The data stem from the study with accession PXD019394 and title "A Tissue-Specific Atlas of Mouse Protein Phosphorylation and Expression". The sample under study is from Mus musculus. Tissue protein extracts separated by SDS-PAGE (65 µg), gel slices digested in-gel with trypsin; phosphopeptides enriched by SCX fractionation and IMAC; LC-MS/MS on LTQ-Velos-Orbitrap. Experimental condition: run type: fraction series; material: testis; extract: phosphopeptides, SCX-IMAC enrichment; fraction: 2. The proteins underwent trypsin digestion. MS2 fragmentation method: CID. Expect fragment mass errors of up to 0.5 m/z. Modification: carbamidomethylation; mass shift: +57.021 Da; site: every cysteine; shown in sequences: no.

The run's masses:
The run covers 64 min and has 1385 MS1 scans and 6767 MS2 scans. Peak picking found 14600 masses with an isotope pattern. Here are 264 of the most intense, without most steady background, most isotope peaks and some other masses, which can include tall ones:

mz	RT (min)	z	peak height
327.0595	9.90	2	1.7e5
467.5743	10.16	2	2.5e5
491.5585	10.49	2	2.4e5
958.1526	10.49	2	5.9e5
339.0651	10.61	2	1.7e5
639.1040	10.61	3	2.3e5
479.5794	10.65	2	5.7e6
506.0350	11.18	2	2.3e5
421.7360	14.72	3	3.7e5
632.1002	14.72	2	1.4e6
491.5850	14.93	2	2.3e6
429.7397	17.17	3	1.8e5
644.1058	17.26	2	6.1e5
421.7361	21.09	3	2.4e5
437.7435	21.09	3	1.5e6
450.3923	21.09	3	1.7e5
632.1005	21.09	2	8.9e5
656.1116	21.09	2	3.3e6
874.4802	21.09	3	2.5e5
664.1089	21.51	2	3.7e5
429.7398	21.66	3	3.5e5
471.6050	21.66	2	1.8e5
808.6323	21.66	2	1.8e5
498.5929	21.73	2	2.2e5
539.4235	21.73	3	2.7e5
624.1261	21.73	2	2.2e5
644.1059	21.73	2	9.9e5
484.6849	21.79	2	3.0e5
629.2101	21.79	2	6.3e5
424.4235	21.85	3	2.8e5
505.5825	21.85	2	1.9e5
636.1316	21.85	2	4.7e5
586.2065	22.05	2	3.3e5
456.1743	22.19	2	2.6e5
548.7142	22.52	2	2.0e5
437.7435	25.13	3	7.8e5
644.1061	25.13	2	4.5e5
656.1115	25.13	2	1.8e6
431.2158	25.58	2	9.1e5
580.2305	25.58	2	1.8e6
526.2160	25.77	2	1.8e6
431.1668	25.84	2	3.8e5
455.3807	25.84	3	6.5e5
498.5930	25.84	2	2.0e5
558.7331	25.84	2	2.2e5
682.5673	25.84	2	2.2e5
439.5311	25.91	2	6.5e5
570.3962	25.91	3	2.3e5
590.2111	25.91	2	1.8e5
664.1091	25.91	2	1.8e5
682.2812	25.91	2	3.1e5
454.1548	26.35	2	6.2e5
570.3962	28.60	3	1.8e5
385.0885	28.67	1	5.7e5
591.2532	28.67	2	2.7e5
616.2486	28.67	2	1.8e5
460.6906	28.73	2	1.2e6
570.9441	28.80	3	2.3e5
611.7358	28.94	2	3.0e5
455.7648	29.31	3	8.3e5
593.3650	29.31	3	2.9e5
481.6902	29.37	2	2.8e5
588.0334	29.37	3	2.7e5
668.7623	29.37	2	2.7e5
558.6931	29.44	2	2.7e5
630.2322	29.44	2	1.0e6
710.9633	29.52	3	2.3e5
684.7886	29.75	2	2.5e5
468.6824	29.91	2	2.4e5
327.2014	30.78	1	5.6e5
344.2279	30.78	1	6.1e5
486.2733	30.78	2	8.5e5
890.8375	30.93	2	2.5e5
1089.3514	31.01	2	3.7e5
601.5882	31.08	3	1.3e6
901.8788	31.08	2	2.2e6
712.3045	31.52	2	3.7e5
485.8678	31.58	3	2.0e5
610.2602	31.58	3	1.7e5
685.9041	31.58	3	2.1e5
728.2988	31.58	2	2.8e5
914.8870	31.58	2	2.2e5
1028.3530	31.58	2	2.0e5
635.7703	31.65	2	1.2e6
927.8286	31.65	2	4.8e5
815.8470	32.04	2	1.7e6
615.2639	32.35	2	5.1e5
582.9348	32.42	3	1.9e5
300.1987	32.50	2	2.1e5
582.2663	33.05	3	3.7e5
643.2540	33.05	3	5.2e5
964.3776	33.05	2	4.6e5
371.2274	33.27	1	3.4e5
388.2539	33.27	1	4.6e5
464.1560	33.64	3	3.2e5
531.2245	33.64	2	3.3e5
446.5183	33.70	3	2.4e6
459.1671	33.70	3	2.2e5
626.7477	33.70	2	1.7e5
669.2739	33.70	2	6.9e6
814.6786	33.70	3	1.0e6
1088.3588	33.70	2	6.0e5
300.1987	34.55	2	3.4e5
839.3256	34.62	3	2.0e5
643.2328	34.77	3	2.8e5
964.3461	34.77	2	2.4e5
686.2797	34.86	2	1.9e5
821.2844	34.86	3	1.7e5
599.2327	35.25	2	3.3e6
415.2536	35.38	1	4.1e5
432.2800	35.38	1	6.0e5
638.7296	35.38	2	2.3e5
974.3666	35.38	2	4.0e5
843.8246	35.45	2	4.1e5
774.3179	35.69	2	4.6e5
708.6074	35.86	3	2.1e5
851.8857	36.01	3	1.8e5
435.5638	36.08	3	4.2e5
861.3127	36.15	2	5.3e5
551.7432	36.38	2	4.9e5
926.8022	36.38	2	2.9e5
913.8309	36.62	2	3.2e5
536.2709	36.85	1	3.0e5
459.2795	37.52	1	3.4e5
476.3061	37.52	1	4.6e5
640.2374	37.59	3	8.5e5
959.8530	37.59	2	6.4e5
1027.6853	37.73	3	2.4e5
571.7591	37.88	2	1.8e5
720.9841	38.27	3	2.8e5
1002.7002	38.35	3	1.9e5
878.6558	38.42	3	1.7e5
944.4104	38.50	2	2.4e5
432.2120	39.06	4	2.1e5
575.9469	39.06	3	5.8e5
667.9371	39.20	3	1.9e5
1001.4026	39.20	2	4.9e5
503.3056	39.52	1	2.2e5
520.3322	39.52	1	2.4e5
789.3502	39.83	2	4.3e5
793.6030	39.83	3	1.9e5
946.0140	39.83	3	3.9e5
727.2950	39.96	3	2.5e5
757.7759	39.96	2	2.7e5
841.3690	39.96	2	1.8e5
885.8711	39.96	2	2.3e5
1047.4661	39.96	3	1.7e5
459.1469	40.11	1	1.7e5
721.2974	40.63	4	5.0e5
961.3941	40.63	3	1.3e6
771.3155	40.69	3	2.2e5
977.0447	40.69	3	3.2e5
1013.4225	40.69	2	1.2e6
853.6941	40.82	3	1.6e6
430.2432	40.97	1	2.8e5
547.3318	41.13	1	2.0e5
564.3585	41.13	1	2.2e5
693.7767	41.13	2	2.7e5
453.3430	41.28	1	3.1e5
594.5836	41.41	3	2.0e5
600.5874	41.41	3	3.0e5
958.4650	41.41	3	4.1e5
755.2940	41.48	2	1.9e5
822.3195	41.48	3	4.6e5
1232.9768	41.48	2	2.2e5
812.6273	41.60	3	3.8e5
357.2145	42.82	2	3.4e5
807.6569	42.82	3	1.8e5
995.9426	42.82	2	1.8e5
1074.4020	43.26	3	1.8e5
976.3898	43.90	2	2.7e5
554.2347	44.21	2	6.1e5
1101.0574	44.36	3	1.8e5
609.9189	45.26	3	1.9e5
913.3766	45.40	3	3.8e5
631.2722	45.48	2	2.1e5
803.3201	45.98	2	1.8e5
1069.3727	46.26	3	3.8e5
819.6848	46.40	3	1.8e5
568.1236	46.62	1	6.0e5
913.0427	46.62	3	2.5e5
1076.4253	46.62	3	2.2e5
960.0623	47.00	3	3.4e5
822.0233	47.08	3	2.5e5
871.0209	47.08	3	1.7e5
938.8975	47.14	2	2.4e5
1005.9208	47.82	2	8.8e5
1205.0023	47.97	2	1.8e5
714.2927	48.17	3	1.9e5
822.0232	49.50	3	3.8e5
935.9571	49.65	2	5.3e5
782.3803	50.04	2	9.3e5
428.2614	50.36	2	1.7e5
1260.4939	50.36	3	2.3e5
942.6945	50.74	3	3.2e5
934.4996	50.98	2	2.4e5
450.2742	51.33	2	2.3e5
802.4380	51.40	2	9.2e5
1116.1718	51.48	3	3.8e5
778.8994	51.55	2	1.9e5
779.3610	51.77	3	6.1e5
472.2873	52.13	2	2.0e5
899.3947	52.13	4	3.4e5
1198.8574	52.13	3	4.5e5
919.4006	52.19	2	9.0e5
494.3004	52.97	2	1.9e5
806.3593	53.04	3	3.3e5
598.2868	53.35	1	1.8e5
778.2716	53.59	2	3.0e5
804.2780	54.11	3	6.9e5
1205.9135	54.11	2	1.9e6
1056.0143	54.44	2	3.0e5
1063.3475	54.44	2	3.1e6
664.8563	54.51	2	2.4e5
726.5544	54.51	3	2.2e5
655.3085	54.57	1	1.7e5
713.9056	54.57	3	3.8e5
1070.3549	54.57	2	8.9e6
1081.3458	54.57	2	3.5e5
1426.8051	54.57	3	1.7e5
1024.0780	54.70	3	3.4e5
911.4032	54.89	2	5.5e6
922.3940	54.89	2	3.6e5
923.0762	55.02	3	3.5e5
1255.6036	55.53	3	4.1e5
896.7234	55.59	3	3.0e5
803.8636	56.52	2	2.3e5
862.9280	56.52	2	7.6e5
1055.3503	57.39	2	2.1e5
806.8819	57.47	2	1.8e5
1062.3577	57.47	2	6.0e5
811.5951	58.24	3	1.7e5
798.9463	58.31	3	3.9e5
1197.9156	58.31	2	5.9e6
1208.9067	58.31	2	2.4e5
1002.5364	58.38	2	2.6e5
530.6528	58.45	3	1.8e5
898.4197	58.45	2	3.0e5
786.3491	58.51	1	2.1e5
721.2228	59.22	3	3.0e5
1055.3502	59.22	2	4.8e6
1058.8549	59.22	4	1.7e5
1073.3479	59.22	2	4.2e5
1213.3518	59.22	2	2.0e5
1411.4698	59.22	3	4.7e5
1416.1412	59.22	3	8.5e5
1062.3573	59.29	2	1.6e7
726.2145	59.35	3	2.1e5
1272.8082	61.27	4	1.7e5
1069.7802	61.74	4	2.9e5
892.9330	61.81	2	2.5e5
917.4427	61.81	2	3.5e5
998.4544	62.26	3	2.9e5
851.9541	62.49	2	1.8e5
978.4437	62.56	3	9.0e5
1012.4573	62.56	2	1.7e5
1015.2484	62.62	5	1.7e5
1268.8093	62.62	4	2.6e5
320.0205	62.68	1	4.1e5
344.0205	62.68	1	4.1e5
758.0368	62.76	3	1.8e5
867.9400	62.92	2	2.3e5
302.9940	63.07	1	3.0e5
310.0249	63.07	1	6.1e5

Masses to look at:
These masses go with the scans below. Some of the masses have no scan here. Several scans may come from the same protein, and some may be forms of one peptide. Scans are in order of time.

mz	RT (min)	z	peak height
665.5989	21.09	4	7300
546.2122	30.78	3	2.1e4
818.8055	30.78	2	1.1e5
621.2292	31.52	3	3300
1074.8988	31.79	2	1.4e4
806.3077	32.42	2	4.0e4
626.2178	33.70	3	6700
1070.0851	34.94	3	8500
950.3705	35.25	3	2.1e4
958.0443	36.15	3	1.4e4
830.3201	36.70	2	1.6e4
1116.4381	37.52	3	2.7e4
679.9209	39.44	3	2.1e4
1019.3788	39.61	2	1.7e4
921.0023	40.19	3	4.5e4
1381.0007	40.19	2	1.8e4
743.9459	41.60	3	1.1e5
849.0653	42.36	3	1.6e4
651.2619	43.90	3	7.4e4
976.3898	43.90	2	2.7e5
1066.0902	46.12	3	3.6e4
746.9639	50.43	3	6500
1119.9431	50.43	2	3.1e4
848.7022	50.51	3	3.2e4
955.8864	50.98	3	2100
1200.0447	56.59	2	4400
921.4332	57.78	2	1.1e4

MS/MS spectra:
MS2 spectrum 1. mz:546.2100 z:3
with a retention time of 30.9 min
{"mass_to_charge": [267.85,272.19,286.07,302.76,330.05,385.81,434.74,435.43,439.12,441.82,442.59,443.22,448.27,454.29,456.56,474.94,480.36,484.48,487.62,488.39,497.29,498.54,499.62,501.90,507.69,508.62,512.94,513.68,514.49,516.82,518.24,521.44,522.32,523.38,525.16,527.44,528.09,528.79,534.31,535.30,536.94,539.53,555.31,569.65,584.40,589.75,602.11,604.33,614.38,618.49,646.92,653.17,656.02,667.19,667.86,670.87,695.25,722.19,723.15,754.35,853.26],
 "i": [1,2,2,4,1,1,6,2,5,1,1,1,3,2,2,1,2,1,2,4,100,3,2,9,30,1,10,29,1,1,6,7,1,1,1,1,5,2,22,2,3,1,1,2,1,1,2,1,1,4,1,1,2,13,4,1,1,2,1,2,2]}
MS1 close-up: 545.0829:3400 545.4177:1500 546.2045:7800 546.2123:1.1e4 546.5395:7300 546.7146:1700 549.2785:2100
Fragment annotation:
- 302.76: y5^2+
- 434.74: y7^2+
- 518.24: y8^2+
- 667.19: y11^2+
- 488.39: b5
- 513.68: p-H3PO4^3+
Best hit: ESSPSNS(+79.97)PS(+79.97)PQGFR, high
From: Rab11 family-interacting protein 1 (Rab11fip1, Q9D620)

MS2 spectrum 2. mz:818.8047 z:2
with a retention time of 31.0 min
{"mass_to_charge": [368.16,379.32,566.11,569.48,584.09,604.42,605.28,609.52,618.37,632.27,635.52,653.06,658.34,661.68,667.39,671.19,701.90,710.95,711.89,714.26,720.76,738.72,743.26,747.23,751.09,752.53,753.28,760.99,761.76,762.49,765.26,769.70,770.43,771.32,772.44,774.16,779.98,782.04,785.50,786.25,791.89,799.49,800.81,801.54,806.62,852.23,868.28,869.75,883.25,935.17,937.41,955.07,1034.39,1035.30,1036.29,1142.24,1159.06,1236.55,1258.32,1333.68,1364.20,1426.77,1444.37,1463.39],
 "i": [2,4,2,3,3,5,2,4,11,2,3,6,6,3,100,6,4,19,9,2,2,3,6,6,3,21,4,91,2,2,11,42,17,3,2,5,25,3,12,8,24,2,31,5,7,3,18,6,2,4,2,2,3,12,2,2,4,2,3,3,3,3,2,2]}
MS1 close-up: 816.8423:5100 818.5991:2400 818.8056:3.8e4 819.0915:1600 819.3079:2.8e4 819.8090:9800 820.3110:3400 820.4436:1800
Fragment annotation:
- 379.32: y3
- 604.42: y5
- 868.28: y7
- 1035.30: y8
- 1236.55: y10
- 1333.68: y11
- 667.39: y11^2+
- 710.95: y12^2+
- 1258.32: b11
- 753.28: y6-H2O
- 770.43: y7-H3PO4
- 937.41: y8-H3PO4
- 618.37: y11-H3PO4^2+
- 671.19: b7-H3PO4
- 935.17: b9-H3PO4
- 1444.37: b13-H2O
- 769.70: p-H3PO4^2+
- 605.28: y5 13C
- 1036.29: y8 13C
Best hit: ESSPSNS(+79.97)PS(+79.97)PQGFR, moderate; or ESSPS(+79.97)NSPS(+79.97)PQGFR, very low
From: Rab11 family-interacting protein 1 (Rab11fip1, Q9D620)

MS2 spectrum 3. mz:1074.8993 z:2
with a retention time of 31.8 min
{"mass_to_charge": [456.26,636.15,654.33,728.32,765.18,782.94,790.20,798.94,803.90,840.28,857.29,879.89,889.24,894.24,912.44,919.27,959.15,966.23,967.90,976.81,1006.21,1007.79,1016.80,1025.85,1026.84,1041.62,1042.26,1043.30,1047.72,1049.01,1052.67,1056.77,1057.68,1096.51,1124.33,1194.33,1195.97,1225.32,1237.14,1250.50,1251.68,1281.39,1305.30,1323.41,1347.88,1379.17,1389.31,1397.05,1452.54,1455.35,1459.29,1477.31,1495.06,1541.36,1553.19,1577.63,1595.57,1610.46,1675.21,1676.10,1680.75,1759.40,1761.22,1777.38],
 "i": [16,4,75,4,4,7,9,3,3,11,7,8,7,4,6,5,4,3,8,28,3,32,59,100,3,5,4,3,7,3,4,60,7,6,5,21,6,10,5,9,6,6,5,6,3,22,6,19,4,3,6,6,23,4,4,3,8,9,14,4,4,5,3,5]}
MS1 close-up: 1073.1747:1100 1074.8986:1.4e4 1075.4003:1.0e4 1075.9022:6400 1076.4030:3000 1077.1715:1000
Fragment annotation:
- 456.26: y4
- 654.33: y6
- 912.44: y8
- 1194.33: y10
- 1323.41: y11
- 1452.54: y12
- 1610.46: y14
- 1777.38: y15
- 889.24: y15^2+
- 1237.14: b10
- 1495.06: b12
- 636.15: y6-H2O
- 765.18: y7-H2O
- 894.24: y8-H2O
- 1096.51: y10-H3PO4
- 1225.32: y11-H3PO4
- 1305.30: y11-H2O
- 1455.35: y13-H3PO4
- 1759.40: y15-H2O
- 840.28: y15-H3PO4^2+
- 857.29: b8-H3PO4
- 1477.31: b12-H2O
- 1595.57: b14-H3PO4
- 1675.21: b14-H2O
- 1025.85: p-H3PO4^2+
- 1676.10: b14-H2O 13C
Best hit: ELES(+79.97)GTEES(+79.97)DEEPTPSPR, high; or ELESGT(+79.97)EES(+79.97)DEEPTPSPR, very low
From: Mitogen-activated protein kinase kinase kinase 4 (Map3k4, O08648)

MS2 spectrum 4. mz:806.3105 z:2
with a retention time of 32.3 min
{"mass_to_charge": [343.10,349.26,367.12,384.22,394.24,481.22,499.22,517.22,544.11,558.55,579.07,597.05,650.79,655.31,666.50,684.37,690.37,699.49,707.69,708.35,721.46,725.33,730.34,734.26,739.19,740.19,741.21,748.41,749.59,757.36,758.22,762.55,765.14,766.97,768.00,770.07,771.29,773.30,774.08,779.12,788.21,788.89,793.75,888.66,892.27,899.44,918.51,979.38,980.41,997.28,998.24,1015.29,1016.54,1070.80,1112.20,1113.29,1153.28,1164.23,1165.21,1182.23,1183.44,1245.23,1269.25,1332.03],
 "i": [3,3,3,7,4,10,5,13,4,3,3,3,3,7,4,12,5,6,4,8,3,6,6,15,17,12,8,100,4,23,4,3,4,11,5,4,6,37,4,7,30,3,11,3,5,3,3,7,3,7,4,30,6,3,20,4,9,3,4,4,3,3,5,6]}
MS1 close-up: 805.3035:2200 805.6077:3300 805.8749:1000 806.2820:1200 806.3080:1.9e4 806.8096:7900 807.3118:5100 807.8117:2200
Fragment annotation:
- 349.26: y3
- 517.22: y5
- 684.37: y6
- 771.29: y7
- 1015.29: y9
- 734.26: y13^2+
- 343.10: b4
- 597.05: b6
- 579.07: b6-H2O
- 757.36: p-H3PO4^2+
Best hit: SGPTSS(+79.97)PFSS(+79.97)PASSR, high; or SGPTS(+79.97)SPFSS(+79.97)PASSR, very low
From: Nuclear envelope pore membrane protein POM 121 (Pom121, Q8K3Z9)

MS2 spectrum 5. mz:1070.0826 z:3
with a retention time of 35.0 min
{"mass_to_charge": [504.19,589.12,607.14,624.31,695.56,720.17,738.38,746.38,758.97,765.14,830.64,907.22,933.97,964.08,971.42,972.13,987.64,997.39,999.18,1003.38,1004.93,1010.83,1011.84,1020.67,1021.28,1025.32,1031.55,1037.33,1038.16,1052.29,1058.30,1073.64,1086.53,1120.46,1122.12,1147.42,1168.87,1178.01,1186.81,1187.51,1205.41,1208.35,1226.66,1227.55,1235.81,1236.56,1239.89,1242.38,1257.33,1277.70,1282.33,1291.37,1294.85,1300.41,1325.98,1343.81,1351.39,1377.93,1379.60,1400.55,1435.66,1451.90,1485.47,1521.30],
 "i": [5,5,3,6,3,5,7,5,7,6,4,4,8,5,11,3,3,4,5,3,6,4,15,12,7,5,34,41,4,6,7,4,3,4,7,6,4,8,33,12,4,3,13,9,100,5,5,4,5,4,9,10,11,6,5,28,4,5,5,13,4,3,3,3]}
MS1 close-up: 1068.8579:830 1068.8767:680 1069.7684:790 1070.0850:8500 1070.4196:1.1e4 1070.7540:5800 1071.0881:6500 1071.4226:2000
Fragment annotation:
- 1187.51: y21^2+
- 1235.81: y22^2+
- 1300.41: y23^2+
- 1343.81: y24^2+
- 1400.55: y25^2+
- 738.38: b7
- 1294.85: y24-H3PO4^2+
- 504.19: b5-H2O
- 1037.33: p-H3PO4^3+
Best hit: SYSALSEPEPQSSASQSS(+79.97)GAS(+79.97)EADS(+79.97)PRQK, very low; or SYSALSEPEPQS(+79.97)SASQS(+79.97)SGASEADS(+79.97)PRQK, very low; or SYSALSEPEPQSSAS(+79.97)QS(+79.97)SGASEADS(+79.97)PRQK, very low; or SYSALSEPEPQSS(+79.97)ASQS(+79.97)SGASEADS(+79.97)PRQK, very low
From: Mediator of DNA damage checkpoint protein 1 (Mdc1, Q5PSV9), if the peptide is right

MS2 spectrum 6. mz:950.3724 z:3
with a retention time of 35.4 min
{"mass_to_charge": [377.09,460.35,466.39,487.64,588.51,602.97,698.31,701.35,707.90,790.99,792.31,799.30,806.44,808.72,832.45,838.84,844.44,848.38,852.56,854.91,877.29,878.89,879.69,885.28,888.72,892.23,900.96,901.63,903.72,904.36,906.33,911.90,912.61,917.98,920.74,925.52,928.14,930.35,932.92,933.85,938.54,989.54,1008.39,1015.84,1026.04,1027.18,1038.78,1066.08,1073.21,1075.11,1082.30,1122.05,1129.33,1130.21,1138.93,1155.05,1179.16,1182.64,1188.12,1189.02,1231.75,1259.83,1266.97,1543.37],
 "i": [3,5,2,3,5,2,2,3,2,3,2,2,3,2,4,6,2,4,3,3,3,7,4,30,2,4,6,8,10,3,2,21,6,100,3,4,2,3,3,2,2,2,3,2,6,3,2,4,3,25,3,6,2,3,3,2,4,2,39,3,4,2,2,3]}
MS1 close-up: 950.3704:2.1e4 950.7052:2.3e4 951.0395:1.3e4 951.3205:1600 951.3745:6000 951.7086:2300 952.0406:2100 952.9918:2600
Fragment annotation:
- 460.35: y4
- 588.51: y5
- 911.90: y16^2+
- 1075.11: y19^2+
- 1188.12: y21^2+
- 701.35: b6
- 698.31: y13-H3PO4^2+
- 903.72: y16-H2O^2+
- 1026.04: y19-H3PO4^2+
- 377.09: b4-H3PO4
- 1008.39: b9-H2O
- 989.54: b18-H3PO4^2+
- 885.28: a8
- 917.98: p-H3PO4^3+
Best hit: GYSS(+79.97)PEPDIQDSS(+79.97)GS(+79.97)EAQSVKPSTR, very low; or GYSS(+79.97)PEPDIQDSS(+79.97)GSEAQS(+79.97)VKPSTR, very low; or GYS(+79.97)SPEPDIQDSS(+79.97)GS(+79.97)EAQSVKPSTR, very low; or GYSS(+79.97)PEPDIQDSSGS(+79.97)EAQS(+79.97)VKPSTR, very low
From: Oxysterol-binding protein-related protein 8 (Osbpl8, B9EJ86), if the peptide is right

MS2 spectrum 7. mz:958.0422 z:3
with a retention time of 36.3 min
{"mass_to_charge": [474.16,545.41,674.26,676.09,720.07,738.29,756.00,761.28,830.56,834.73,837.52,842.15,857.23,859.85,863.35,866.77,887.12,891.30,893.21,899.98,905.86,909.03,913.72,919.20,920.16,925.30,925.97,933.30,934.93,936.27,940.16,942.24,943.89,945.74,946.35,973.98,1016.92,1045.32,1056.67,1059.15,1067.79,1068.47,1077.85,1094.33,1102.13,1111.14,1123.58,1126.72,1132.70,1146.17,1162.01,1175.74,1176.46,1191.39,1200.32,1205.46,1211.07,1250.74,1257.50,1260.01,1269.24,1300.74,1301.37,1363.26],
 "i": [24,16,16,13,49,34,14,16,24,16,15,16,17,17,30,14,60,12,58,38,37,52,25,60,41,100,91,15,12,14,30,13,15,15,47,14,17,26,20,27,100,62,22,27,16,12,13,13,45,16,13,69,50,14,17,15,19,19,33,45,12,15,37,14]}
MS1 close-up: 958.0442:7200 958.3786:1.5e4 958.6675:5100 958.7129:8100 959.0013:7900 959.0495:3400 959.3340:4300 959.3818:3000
Fragment annotation:
- 474.16: y4
- 545.41: y5
- 674.26: y6
- 761.28: y7
- 720.07: y13^2+
- 1067.79: y20^2+
- 1132.70: y21^2+
- 1175.74: y22^2+
- 738.29: b7
- 909.03: b17^2+
- 1200.32: b23^2+
- 1257.50: b24^2+
- 1301.37: b25^2+
- 1045.32: y11-H3PO4
- 859.85: b17-H3PO4^2+
- 899.98: b17-H2O^2+
- 925.30: p-H3PO4^3+
Best hit: SYSALSEPEPQSSAS(+79.97)QSS(+79.97)GASEADSPR, very low; or SYSALSEPEPQSSASQS(+79.97)SGAS(+79.97)EADSPR, very low; or SYSALSEPEPQS(+79.97)SASQSS(+79.97)GASEADSPR, very low; or SYSALSEPEPQSS(+79.97)ASQSS(+79.97)GASEADSPR, very low
From: Mediator of DNA damage checkpoint protein 1 (Mdc1, Q5PSV9), if the peptide is right

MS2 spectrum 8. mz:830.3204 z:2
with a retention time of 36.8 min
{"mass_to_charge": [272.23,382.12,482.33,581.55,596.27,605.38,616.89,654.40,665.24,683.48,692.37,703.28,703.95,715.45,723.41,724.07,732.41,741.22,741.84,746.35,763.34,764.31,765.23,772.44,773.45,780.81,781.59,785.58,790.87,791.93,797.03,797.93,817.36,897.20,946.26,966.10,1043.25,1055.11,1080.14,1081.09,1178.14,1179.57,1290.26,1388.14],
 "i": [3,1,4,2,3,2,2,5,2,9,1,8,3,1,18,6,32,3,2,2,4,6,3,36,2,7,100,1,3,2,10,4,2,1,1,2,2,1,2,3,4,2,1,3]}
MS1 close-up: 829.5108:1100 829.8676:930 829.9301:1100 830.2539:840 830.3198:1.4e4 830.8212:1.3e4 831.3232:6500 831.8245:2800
Fragment annotation:
- 272.23: y2
- 482.33: y4
- 596.27: y5
- 763.34: y6
- 1043.25: y8
- 703.28: y11^2+
- 897.20: b7
- 1178.14: b9
- 665.24: y6-H3PO4
- 654.40: y11-H3PO4^2+
- 382.12: b4-H3PO4
- 966.10: b8-H3PO4
- 1080.14: b9-H3PO4
- 781.59: p-H3PO4^2+
Best hit: SS(+79.97)PQHS(+79.97)LS(+79.97)NPLPR, moderate; or S(+79.97)SPQHS(+79.97)LS(+79.97)NPLPR, very low
From: Isoform 2 of Serine/threonine-protein kinase tousled-like 2 (Tlk2, O55047-2)

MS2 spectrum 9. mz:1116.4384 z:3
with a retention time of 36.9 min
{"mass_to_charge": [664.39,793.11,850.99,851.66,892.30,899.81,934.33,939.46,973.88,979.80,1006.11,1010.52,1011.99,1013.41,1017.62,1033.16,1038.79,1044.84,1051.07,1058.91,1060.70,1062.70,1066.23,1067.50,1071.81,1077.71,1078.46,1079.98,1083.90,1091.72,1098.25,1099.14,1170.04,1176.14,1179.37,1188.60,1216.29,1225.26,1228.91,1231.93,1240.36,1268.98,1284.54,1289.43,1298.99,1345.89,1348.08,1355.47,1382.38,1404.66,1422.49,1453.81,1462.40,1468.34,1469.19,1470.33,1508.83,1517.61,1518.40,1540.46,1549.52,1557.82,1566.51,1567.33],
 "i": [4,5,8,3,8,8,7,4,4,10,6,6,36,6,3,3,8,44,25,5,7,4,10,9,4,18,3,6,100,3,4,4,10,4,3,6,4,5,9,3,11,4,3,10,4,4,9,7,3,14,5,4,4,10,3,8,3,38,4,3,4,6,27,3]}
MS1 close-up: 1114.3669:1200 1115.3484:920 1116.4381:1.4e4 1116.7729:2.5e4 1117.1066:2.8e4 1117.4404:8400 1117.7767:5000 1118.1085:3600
Fragment annotation:
- 664.39: y6
- 892.30: y8
- 1188.60: y10
- 1470.33: y12
- 899.81: y15^2+
- 1170.04: y20^2+
- 1348.08: y23^2+
- 1404.66: y24^2+
- 1566.51: y27^2+
- 1044.84: y27^3+
- 939.46: b17^2+
- 850.99: y15-H3PO4^2+
- 934.33: y16-H3PO4^2+
- 1013.41: y18-H3PO4^2+
- 1077.71: y19-H3PO4^2+
- 1289.43: y22-H2O^2+
- 1508.83: b15-H3PO4
- 973.88: b18-H3PO4^2+
- 1179.37: b21-H3PO4^2+
- 1422.49: b25-H3PO4^2+
- 1228.91: b22-H3PO4^2+ or b21^2+
- 1517.61: y27-H3PO4^2+ or y26^2+
- 1083.90: p-H3PO4^3+
Best hit: SQPQVLVEQSQSAS(+79.97)GRDS(+79.97)DT(+79.97)DVEEESSGR, moderate; or SQPQVLVEQSQS(+79.97)ASGRDS(+79.97)DT(+79.97)DVEEESSGR, very low
From: Mediator of DNA damage checkpoint protein 1 (Mdc1, Q5PSV9)

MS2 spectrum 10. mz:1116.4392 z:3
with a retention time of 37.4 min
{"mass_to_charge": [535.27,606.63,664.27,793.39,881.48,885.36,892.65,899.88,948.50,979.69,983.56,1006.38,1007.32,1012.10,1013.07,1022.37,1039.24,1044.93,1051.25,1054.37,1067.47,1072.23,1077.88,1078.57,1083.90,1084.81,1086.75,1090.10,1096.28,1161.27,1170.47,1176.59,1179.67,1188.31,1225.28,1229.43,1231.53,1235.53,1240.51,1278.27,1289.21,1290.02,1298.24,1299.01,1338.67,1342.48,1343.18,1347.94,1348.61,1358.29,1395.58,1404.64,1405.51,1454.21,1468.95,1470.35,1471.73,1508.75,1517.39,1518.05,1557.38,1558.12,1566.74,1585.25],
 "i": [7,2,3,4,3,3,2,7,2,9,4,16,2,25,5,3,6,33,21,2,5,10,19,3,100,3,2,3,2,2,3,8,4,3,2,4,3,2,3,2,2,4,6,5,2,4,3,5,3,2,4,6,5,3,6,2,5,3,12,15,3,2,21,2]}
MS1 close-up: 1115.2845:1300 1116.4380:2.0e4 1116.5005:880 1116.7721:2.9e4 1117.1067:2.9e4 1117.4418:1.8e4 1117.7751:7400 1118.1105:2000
Fragment annotation:
- 535.27: y5
- 664.27: y6
- 1188.31: y10
- 1470.35: y12
- 899.88: y15^2+
- 1022.37: y18^2+
- 1347.94: y23^2+
- 1404.64: y24^2+
- 1454.21: y25^2+
- 1518.05: y26^2+
- 1566.74: y27^2+
- 1044.93: y27^3+
- 881.48: b8
- 1176.59: b10
- 1342.48: b23^2+
- 1471.73: b25^2+
- 1078.57: b10-H3PO4
- 1508.75: b15-H3PO4
- 1072.23: b19-NH3^2+
- 1179.67: b21-H3PO4^2+
- 1358.29: b24-H3PO4^2+
- 1077.88: y19-NH3^2+ or y19-H2O^2+
- 1083.90: p-H3PO4^3+
Best hit: SQPQVLVEQS(+79.97)QSASGRDS(+79.97)DT(+79.97)DVEEESSGR, low; or SQPQVLVEQSQSAS(+79.97)GRDS(+79.97)DT(+79.97)DVEEESSGR, very low; or SQPQVLVEQSQS(+79.97)ASGRDS(+79.97)DT(+79.97)DVEEESSGR, very low
From: Mediator of DNA damage checkpoint protein 1 (Mdc1, Q5PSV9), if the peptide is right

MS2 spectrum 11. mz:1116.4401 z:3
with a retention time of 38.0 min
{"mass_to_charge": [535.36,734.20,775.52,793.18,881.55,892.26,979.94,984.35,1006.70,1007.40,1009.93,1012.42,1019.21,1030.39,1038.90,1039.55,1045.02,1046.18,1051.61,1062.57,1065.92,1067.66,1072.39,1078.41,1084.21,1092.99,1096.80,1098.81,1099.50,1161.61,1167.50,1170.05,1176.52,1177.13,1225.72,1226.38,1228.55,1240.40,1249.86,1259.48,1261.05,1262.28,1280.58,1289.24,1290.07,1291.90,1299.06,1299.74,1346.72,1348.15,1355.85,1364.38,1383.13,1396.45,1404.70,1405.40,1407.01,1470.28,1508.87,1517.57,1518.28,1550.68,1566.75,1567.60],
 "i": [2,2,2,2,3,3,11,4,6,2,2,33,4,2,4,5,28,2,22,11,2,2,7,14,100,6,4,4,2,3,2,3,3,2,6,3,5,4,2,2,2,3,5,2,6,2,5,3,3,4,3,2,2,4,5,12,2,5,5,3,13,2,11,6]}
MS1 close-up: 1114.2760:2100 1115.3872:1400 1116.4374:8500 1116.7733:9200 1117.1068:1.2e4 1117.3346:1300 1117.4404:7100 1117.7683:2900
Fragment annotation:
- 535.36: y5
- 892.26: y8
- 1007.40: y9
- 1062.57: y18^2+
- 1170.05: y20^2+
- 1348.15: y23^2+
- 1404.70: y24^2+
- 1518.28: y26^2+
- 1566.75: y27^2+
- 1045.02: y27^3+
- 881.55: b8
- 1228.55: b21^2+
- 1407.01: b24^2+
- 1405.40: y25-H3PO4^2+
- 1517.57: y27-H3PO4^2+
- 1078.41: b10-H2O
- 1012.42: y26^3+ or y27-H3PO4^3+
- 1084.21: p-H3PO4^3+
Best hit: SQPQVLVEQSQS(+79.97)AS(+79.97)GRDS(+79.97)DTDVEEESSGR, very low; or SQPQVLVEQS(+79.97)QS(+79.97)ASGRDS(+79.97)DTDVEEESSGR, very low; or SQPQVLVEQSQSAS(+79.97)GRDS(+79.97)DT(+79.97)DVEEESSGR, very low; or SQPQVLVEQS(+79.97)QS(+79.97)AS(+79.97)GRDSDTDVEEESSGR, very low
From: Mediator of DNA damage checkpoint protein 1 (Mdc1, Q5PSV9), if the peptide is right

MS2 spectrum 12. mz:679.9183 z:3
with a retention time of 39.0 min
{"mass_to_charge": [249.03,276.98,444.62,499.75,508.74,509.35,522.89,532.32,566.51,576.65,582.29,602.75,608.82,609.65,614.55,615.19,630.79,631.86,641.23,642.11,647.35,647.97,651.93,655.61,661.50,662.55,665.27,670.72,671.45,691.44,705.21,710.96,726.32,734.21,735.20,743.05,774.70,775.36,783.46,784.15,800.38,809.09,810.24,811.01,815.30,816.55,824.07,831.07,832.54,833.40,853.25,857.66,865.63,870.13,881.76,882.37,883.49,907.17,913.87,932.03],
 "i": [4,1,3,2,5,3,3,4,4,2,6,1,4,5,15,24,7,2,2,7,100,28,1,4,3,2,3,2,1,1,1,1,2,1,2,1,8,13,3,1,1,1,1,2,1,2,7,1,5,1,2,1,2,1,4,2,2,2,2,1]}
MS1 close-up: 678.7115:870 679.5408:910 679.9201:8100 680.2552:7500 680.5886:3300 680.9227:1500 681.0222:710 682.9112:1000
Fragment annotation:
- 532.32: y4
- 508.74: y8^2+
- 566.51: y9^2+
- 630.79: y10^2+
- 907.17: b6
- 665.27: y11-H3PO4^2+
- 832.54: y13-H3PO4^2+
- 647.35: p-H3PO4^3+
Best hit: IYS(+79.97)S(+79.97)S(+79.97)EDENLKLEDR, high
From: Bromodomain and WD repeat-containing protein 3 (Brwd3, A2AHJ4)

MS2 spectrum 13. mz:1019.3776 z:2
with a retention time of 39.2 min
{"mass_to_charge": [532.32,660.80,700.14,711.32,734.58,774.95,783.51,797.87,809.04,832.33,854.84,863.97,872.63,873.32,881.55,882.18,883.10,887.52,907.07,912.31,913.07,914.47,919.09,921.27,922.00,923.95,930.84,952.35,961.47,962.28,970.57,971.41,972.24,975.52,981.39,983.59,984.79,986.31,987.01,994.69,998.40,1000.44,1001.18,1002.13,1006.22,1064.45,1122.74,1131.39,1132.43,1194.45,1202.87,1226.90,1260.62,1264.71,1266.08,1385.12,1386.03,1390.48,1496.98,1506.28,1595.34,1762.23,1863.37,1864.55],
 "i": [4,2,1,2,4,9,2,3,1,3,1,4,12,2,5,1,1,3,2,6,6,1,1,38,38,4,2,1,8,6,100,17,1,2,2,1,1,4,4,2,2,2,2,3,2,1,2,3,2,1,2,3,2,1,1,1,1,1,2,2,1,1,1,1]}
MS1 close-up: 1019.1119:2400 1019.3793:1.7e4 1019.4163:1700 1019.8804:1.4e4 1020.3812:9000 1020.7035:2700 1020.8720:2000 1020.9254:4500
Fragment annotation:
- 532.32: y4
- 887.52: y7
- 1131.39: y9
- 797.87: y12^2+
- 881.55: y13^2+
- 1506.28: b11
- 998.40: y8-H2O
- 832.33: y13-H3PO4^2+
- 872.63: y13-H2O^2+
- 970.57: p-H3PO4^2+
- 1132.43: y9 13C
Best hit: IYS(+79.97)S(+79.97)S(+79.97)EDENLKLEDR, moderate
From: Bromodomain and WD repeat-containing protein 3 (Brwd3, A2AHJ4), if the peptide is right

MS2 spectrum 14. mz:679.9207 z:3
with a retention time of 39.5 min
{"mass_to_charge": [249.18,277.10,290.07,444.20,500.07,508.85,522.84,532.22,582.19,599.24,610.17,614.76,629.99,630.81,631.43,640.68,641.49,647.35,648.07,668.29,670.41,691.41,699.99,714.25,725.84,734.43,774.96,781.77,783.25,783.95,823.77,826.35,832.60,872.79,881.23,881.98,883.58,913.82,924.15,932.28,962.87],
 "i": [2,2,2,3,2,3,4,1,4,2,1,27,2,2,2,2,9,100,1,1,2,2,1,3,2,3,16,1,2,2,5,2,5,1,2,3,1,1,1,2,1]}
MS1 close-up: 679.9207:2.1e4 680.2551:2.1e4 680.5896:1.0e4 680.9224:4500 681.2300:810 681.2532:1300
Fragment annotation:
- 508.85: y8^2+
- 714.25: y11^2+
- 277.10: b2
- 932.28: b14^2+
- 832.60: y13-H3PO4^2+
- 924.15: b7-H3PO4
- 640.68: b10-H3PO4^2+
- 647.35: p-H3PO4^3+
Best hit: IYS(+79.97)S(+79.97)S(+79.97)EDENLKLEDR, high
From: Bromodomain and WD repeat-containing protein 3 (Brwd3, A2AHJ4)

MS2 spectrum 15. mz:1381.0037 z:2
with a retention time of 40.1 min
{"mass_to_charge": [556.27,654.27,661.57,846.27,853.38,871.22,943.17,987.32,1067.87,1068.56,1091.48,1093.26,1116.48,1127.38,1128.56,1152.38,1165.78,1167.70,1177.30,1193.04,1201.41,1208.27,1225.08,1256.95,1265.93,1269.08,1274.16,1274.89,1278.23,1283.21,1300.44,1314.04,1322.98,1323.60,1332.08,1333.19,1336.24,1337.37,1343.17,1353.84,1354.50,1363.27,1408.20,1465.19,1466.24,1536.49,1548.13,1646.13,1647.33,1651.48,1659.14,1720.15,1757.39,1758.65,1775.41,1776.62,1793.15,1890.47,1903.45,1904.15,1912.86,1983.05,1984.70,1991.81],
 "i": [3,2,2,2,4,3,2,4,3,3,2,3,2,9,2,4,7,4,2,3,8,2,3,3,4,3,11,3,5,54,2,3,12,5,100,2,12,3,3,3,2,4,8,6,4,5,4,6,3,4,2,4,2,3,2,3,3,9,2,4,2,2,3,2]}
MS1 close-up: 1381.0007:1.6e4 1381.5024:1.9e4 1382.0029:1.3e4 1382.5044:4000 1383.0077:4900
Fragment annotation:
- 943.17: y7
- 1225.08: y9
- 1775.41: y13
- 1890.47: y14
- 1165.78: y19^2+
- 1201.41: y20^2+
- 1265.93: y21^2+
- 871.22: b9
- 1536.49: b14
- 1651.48: b15
- 1127.38: y9-H3PO4
- 1208.27: y9-NH3
- 1336.24: y10-H2O
- 1757.39: y13-H2O
- 1152.38: y20-H3PO4^2+
- 654.27: b7-H2O
- 853.38: b9-H2O
- 1332.08: p-H3PO4^2+
- 1128.56: y9-H3PO4 13C
- 1337.37: y10-H2O 13C
Best hit: TEEAGALAQDEYEEDS(+79.97)S(+79.97)DEEDIR, very high
From: Ribosome biogenesis protein BOP1 (Bop1, P97452)

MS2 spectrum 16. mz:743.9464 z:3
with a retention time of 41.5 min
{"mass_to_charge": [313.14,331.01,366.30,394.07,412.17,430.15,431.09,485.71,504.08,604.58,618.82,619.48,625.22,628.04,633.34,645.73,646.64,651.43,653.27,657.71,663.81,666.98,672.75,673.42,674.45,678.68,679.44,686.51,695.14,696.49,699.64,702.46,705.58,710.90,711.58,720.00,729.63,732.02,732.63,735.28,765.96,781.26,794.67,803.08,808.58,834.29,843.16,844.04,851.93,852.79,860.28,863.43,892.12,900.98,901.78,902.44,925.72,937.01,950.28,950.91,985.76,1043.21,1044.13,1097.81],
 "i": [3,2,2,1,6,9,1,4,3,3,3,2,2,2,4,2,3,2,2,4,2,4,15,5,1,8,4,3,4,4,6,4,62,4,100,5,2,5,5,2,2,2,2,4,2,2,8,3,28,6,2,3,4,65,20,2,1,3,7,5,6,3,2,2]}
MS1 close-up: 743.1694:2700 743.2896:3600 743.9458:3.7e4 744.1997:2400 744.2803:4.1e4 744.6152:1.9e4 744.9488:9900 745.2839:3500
Fragment annotation:
- 633.34: y5
- 618.82: y10^2+
- 702.46: y11^2+
- 900.98: y14^2+
- 430.15: b5
- 851.93: y14-H3PO4^2+
- 937.01: y16-H3PO4^2+
- 313.14: b4-H2O
- 412.17: b5-H2O
- 711.58: p-H3PO4^3+
- 431.09: b5 13C
Best hit: GSDAVS(+79.97)ETS(+79.97)S(+79.97)VSHIEDLEK, low; or GSDAVSET(+79.97)S(+79.97)S(+79.97)VSHIEDLEK, very low; or GSDAVS(+79.97)ETS(+79.97)SVS(+79.97)HIEDLEK, very low; or GSDAVSET(+79.97)S(+79.97)SVS(+79.97)HIEDLEK, very low
From: Pyridoxal-dependent decarboxylase domain-containing protein 1 (Pdxdc1, Q99K01)

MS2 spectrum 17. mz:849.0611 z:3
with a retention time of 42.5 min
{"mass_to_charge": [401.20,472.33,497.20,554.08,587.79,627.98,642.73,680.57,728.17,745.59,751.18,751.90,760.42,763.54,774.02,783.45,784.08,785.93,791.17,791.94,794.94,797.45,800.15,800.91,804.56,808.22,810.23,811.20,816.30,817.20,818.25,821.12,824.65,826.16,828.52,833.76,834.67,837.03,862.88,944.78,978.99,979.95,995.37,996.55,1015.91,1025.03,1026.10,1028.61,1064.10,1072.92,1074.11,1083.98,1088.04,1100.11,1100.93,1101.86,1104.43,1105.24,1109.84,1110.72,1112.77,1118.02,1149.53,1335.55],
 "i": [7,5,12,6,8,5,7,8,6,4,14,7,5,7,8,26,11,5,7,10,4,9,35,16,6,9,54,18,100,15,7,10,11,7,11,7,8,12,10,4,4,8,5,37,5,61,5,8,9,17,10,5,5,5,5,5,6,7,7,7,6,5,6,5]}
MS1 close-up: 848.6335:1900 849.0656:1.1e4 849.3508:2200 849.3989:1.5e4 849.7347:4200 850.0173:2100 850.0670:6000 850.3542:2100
Fragment annotation:
- 401.20: y3
- 472.33: y4
- 834.67: y17^2+
- 862.88: y18^2+
- 996.55: y21^2+
- 1025.03: y22^2+
- 497.20: b6
- 979.95: b23^2+
- 1072.92: b25^2+
- 1149.53: y11-H2O
- 1064.10: b25-H2O^2+
Best hit: (+42.01)-AAAAAVGPGLGSGPGDSPEGPEADAPER, moderate
From: Vacuolar protein sorting-associated protein 51 homolog (Vps51, Q3UVL4), if the peptide is right

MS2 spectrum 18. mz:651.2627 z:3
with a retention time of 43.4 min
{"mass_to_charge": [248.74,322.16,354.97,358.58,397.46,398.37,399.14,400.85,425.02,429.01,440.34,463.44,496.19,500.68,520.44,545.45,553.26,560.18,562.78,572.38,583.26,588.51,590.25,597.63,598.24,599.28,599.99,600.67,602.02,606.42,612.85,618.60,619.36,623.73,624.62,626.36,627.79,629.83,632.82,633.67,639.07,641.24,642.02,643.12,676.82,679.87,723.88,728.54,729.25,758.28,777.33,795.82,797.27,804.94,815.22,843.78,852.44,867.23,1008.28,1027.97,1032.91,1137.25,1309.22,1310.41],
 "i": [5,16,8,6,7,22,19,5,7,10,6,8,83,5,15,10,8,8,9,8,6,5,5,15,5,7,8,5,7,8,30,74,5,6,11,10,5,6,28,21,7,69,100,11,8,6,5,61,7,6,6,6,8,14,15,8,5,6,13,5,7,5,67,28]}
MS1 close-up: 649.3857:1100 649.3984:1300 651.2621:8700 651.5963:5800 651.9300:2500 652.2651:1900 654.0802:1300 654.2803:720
Fragment annotation:
- 496.19: y4
- 248.74: y4^2+
- 322.16: y5^2+
- 758.28: y6
- 815.22: y7
- 583.26: b6
- 1008.28: b9
- 1137.25: b10
- 597.63: b11^2+
- 1309.22: b12
- 777.33: b14^2+
- 797.27: y7-H2O
- 804.94: y14-H2O^2+
- 520.44: b10-H3PO4^2+
- 560.18: b10-H2O^2+
- 606.42: b12-H3PO4^2+
- 679.87: b13-H3PO4^2+
- 728.54: b14-H3PO4^2+ or b13^2+
- 618.60: p-H3PO4^3+
- 1310.41: b12 13C
Best hit: VLLAADS(+79.97)EEEGDFPS(+79.97)GR, very high
From: Mediator of DNA damage checkpoint protein 1 (Mdc1, Q5PSV9)

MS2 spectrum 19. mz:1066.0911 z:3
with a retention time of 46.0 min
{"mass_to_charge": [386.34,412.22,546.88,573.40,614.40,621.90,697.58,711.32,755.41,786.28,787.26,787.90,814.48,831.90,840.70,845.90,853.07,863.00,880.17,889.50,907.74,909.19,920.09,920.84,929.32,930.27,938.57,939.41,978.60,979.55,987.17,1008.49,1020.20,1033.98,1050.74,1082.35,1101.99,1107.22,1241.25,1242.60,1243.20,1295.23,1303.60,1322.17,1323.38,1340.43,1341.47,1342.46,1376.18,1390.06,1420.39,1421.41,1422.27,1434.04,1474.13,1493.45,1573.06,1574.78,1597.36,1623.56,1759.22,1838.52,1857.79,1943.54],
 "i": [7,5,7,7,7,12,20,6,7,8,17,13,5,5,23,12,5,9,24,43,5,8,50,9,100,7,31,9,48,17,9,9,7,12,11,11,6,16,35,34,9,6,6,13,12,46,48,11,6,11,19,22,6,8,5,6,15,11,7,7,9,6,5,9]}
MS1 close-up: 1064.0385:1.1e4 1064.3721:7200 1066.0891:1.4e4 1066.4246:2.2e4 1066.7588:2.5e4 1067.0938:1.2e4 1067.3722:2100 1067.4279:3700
Fragment annotation: none made
Best hit: no confident match

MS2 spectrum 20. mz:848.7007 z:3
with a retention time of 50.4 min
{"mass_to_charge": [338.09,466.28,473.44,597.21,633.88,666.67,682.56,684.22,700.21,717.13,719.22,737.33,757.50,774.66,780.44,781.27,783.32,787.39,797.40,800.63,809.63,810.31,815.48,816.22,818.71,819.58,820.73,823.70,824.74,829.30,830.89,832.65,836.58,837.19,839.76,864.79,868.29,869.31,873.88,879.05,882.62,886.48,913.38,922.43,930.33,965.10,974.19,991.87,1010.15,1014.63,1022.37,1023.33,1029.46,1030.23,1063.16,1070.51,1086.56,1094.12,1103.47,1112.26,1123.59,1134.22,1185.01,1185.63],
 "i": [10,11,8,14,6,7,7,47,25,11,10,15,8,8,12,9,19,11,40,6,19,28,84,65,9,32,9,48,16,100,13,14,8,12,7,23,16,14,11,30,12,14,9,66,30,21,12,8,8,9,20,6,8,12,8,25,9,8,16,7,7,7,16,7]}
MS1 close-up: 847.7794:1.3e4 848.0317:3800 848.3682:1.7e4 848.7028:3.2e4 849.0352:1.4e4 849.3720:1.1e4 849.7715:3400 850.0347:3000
Fragment annotation:
- 338.09: y2
- 466.28: y3
- 597.21: y4
- 684.22: y5
- 797.40: y6
- 1070.51: y9
- 633.88: y11^2+
- 829.30: y14^2+
- 879.05: y15^2+
- 922.43: y16^2+
- 1022.37: y18^2+
- 1086.56: y19^2+
- 700.21: b7
- 787.39: b8
- 886.48: b9
- 737.33: b14^2+
- 809.63: b16^2+
- 873.88: b17^2+
- 930.33: b18^2+
- 974.19: b19^2+
- 1103.47: b21^2+
- 1185.01: b22^2+
- 1094.12: y20-H3PO4^2+
- 864.79: b17-H2O^2+
- 717.13: y12^2+ or b15-H3PO4^2+
- 780.44: y14-H3PO4^2+ or y6-NH3
- 815.48: p-H3PO4^3+
Best hit: NGSLQSLSVGS(+79.97)S(+79.97)PVGSEISMQYR via the M+1 peak, very high
From: Protein AF-10 (Mllt10, O54826)

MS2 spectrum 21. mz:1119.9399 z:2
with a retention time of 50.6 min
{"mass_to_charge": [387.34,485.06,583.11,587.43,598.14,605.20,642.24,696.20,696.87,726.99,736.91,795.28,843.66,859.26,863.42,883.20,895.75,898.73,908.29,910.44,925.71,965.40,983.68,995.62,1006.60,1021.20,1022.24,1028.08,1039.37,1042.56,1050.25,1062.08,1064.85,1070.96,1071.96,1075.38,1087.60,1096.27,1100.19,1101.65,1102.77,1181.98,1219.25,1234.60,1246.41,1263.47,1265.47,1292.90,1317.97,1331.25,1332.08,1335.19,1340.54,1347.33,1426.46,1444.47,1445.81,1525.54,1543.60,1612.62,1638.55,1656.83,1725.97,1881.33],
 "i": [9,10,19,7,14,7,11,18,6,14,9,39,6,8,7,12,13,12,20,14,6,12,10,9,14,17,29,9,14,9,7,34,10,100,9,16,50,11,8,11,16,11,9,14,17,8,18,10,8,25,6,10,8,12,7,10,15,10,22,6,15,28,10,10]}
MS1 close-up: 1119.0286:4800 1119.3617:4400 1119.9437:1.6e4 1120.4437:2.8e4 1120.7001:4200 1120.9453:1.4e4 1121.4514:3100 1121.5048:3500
Fragment annotation:
- 583.11: y4
- 696.20: y5
- 795.28: y6
- 908.29: y7
- 1021.20: y8
- 863.42: b8
- 1444.47: b13
- 1543.60: b14
- 1656.83: b15
- 485.06: y4-H3PO4
- 598.14: y5-H3PO4
- 1426.46: b13-H2O
- 1725.97: b16-H3PO4
- 1070.96: p-H3PO4^2+
Best hit: TSVATQCDPEEIIVLS(+79.97)DS(+79.97)D, high
From: Death domain-associated protein 6 (Daxx, O35613)

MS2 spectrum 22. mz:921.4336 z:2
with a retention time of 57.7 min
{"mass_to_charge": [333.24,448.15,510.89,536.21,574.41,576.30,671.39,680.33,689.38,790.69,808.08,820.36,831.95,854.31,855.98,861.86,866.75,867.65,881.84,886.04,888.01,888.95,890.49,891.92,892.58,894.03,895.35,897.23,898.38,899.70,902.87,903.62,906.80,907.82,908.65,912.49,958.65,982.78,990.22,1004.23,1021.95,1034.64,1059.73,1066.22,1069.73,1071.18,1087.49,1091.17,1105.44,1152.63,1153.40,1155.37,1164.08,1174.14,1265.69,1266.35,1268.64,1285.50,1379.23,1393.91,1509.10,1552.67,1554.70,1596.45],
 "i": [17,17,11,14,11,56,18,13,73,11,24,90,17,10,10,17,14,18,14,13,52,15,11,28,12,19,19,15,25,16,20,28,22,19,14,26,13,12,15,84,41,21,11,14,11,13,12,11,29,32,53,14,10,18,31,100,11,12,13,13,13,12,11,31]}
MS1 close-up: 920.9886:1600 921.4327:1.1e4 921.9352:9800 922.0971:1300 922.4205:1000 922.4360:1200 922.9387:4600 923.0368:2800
Fragment annotation:
- 333.24: y3
- 448.15: y4
- 576.30: y5
- 689.38: y6
- 820.36: y7
- 1034.64: y9
- 1105.44: y10
- 1268.64: y11
- 808.08: b7
- 1153.40: b10
- 1266.35: b11
- 1596.45: b14
- 1087.49: y10-H2O
- 1004.23: b9-H2O
- 912.49: p-H2O^2+
Best hit: (+42.01)-SDEVTYATLMLQDSAR, very high
From: C-type lectin domain family 12 member B (Clec12b, Q149M0)

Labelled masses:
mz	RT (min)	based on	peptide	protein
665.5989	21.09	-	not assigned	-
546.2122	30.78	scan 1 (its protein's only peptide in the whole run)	ESSPSNS(+79.97)PS(+79.97)PQGFR	Rab11fip1 (rests on one peptide)
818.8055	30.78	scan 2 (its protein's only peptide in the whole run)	ESSPSNS(+79.97)PS(+79.97)PQGFR (site uncertain)	Rab11fip1 (rests on one peptide)
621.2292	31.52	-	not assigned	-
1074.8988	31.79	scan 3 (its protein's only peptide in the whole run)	ELES(+79.97)GTEES(+79.97)DEEPTPSPR (site uncertain)	Map3k4 (rests on one peptide)
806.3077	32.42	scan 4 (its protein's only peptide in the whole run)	SGPTSS(+79.97)PFSS(+79.97)PASSR (site uncertain)	Pom121 (rests on one peptide)
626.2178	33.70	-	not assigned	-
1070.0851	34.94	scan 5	SYSALSEPEPQSSASQSS(+79.97)GAS(+79.97)EADS(+79.97)PRQK (only a guess)	Mdc1, if the peptide is right
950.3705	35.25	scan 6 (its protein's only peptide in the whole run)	GYSS(+79.97)PEPDIQDSS(+79.97)GS(+79.97)EAQSVKPSTR (only a guess)	Osbpl8, if the peptide is right (rests on one peptide)
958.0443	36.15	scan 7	SYSALSEPEPQSSAS(+79.97)QSS(+79.97)GASEADSPR (only a guess)	Mdc1, if the peptide is right
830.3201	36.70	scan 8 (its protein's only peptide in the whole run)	SS(+79.97)PQHS(+79.97)LS(+79.97)NPLPR (site uncertain)	Tlk2 (rests on one peptide)
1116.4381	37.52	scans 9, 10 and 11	SQPQVLVEQSQSAS(+79.97)GRDS(+79.97)DT(+79.97)DVEEESSGR (site uncertain)	Mdc1
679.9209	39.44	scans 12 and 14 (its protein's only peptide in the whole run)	IYS(+79.97)S(+79.97)S(+79.97)EDENLKLEDR	Brwd3 (rests on one peptide)
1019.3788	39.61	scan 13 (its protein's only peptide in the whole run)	IYS(+79.97)S(+79.97)S(+79.97)EDENLKLEDR (uncertain)	Brwd3, if the peptide is right (rests on one peptide)
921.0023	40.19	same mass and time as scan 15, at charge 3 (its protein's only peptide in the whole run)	TEEAGALAQDEYEEDS(+79.97)S(+79.97)DEEDIR	Bop1 (rests on one peptide)
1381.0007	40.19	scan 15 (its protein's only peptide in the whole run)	TEEAGALAQDEYEEDS(+79.97)S(+79.97)DEEDIR	Bop1 (rests on one peptide)
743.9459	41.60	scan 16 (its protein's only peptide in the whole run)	GSDAVS(+79.97)ETS(+79.97)S(+79.97)VSHIEDLEK (site uncertain)	Pdxdc1 (rests on one peptide)
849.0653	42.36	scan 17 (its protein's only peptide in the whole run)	(+42.01)-AAAAAVGPGLGSGPGDSPEGPEADAPER (uncertain)	Vps51, if the peptide is right (rests on one peptide)
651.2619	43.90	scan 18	VLLAADS(+79.97)EEEGDFPS(+79.97)GR	Mdc1
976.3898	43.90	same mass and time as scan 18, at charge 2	VLLAADS(+79.97)EEEGDFPS(+79.97)GR	Mdc1
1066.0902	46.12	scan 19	not assigned	-
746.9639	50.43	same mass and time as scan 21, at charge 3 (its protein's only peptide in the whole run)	TSVATQCDPEEIIVLS(+79.97)DS(+79.97)D	Daxx (rests on one peptide)
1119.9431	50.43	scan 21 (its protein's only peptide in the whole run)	TSVATQCDPEEIIVLS(+79.97)DS(+79.97)D	Daxx (rests on one peptide)
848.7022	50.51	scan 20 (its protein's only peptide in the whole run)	NGSLQSLSVGS(+79.97)S(+79.97)PVGSEISMQYR via the M+1 peak	Mllt10 (rests on one peptide)
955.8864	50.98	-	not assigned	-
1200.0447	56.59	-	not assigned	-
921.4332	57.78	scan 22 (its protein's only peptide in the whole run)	(+42.01)-SDEVTYATLMLQDSAR	Clec12b (rests on one peptide)

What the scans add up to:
- Scans 9 and 18: 2 peptides of Mediator of DNA damage checkpoint protein 1 (Mdc1, Q5PSV9). These scans cover residues 162-178 and 425-453 of its 1707 residues. Scans 5, 7, 10 and 11 may belong here too.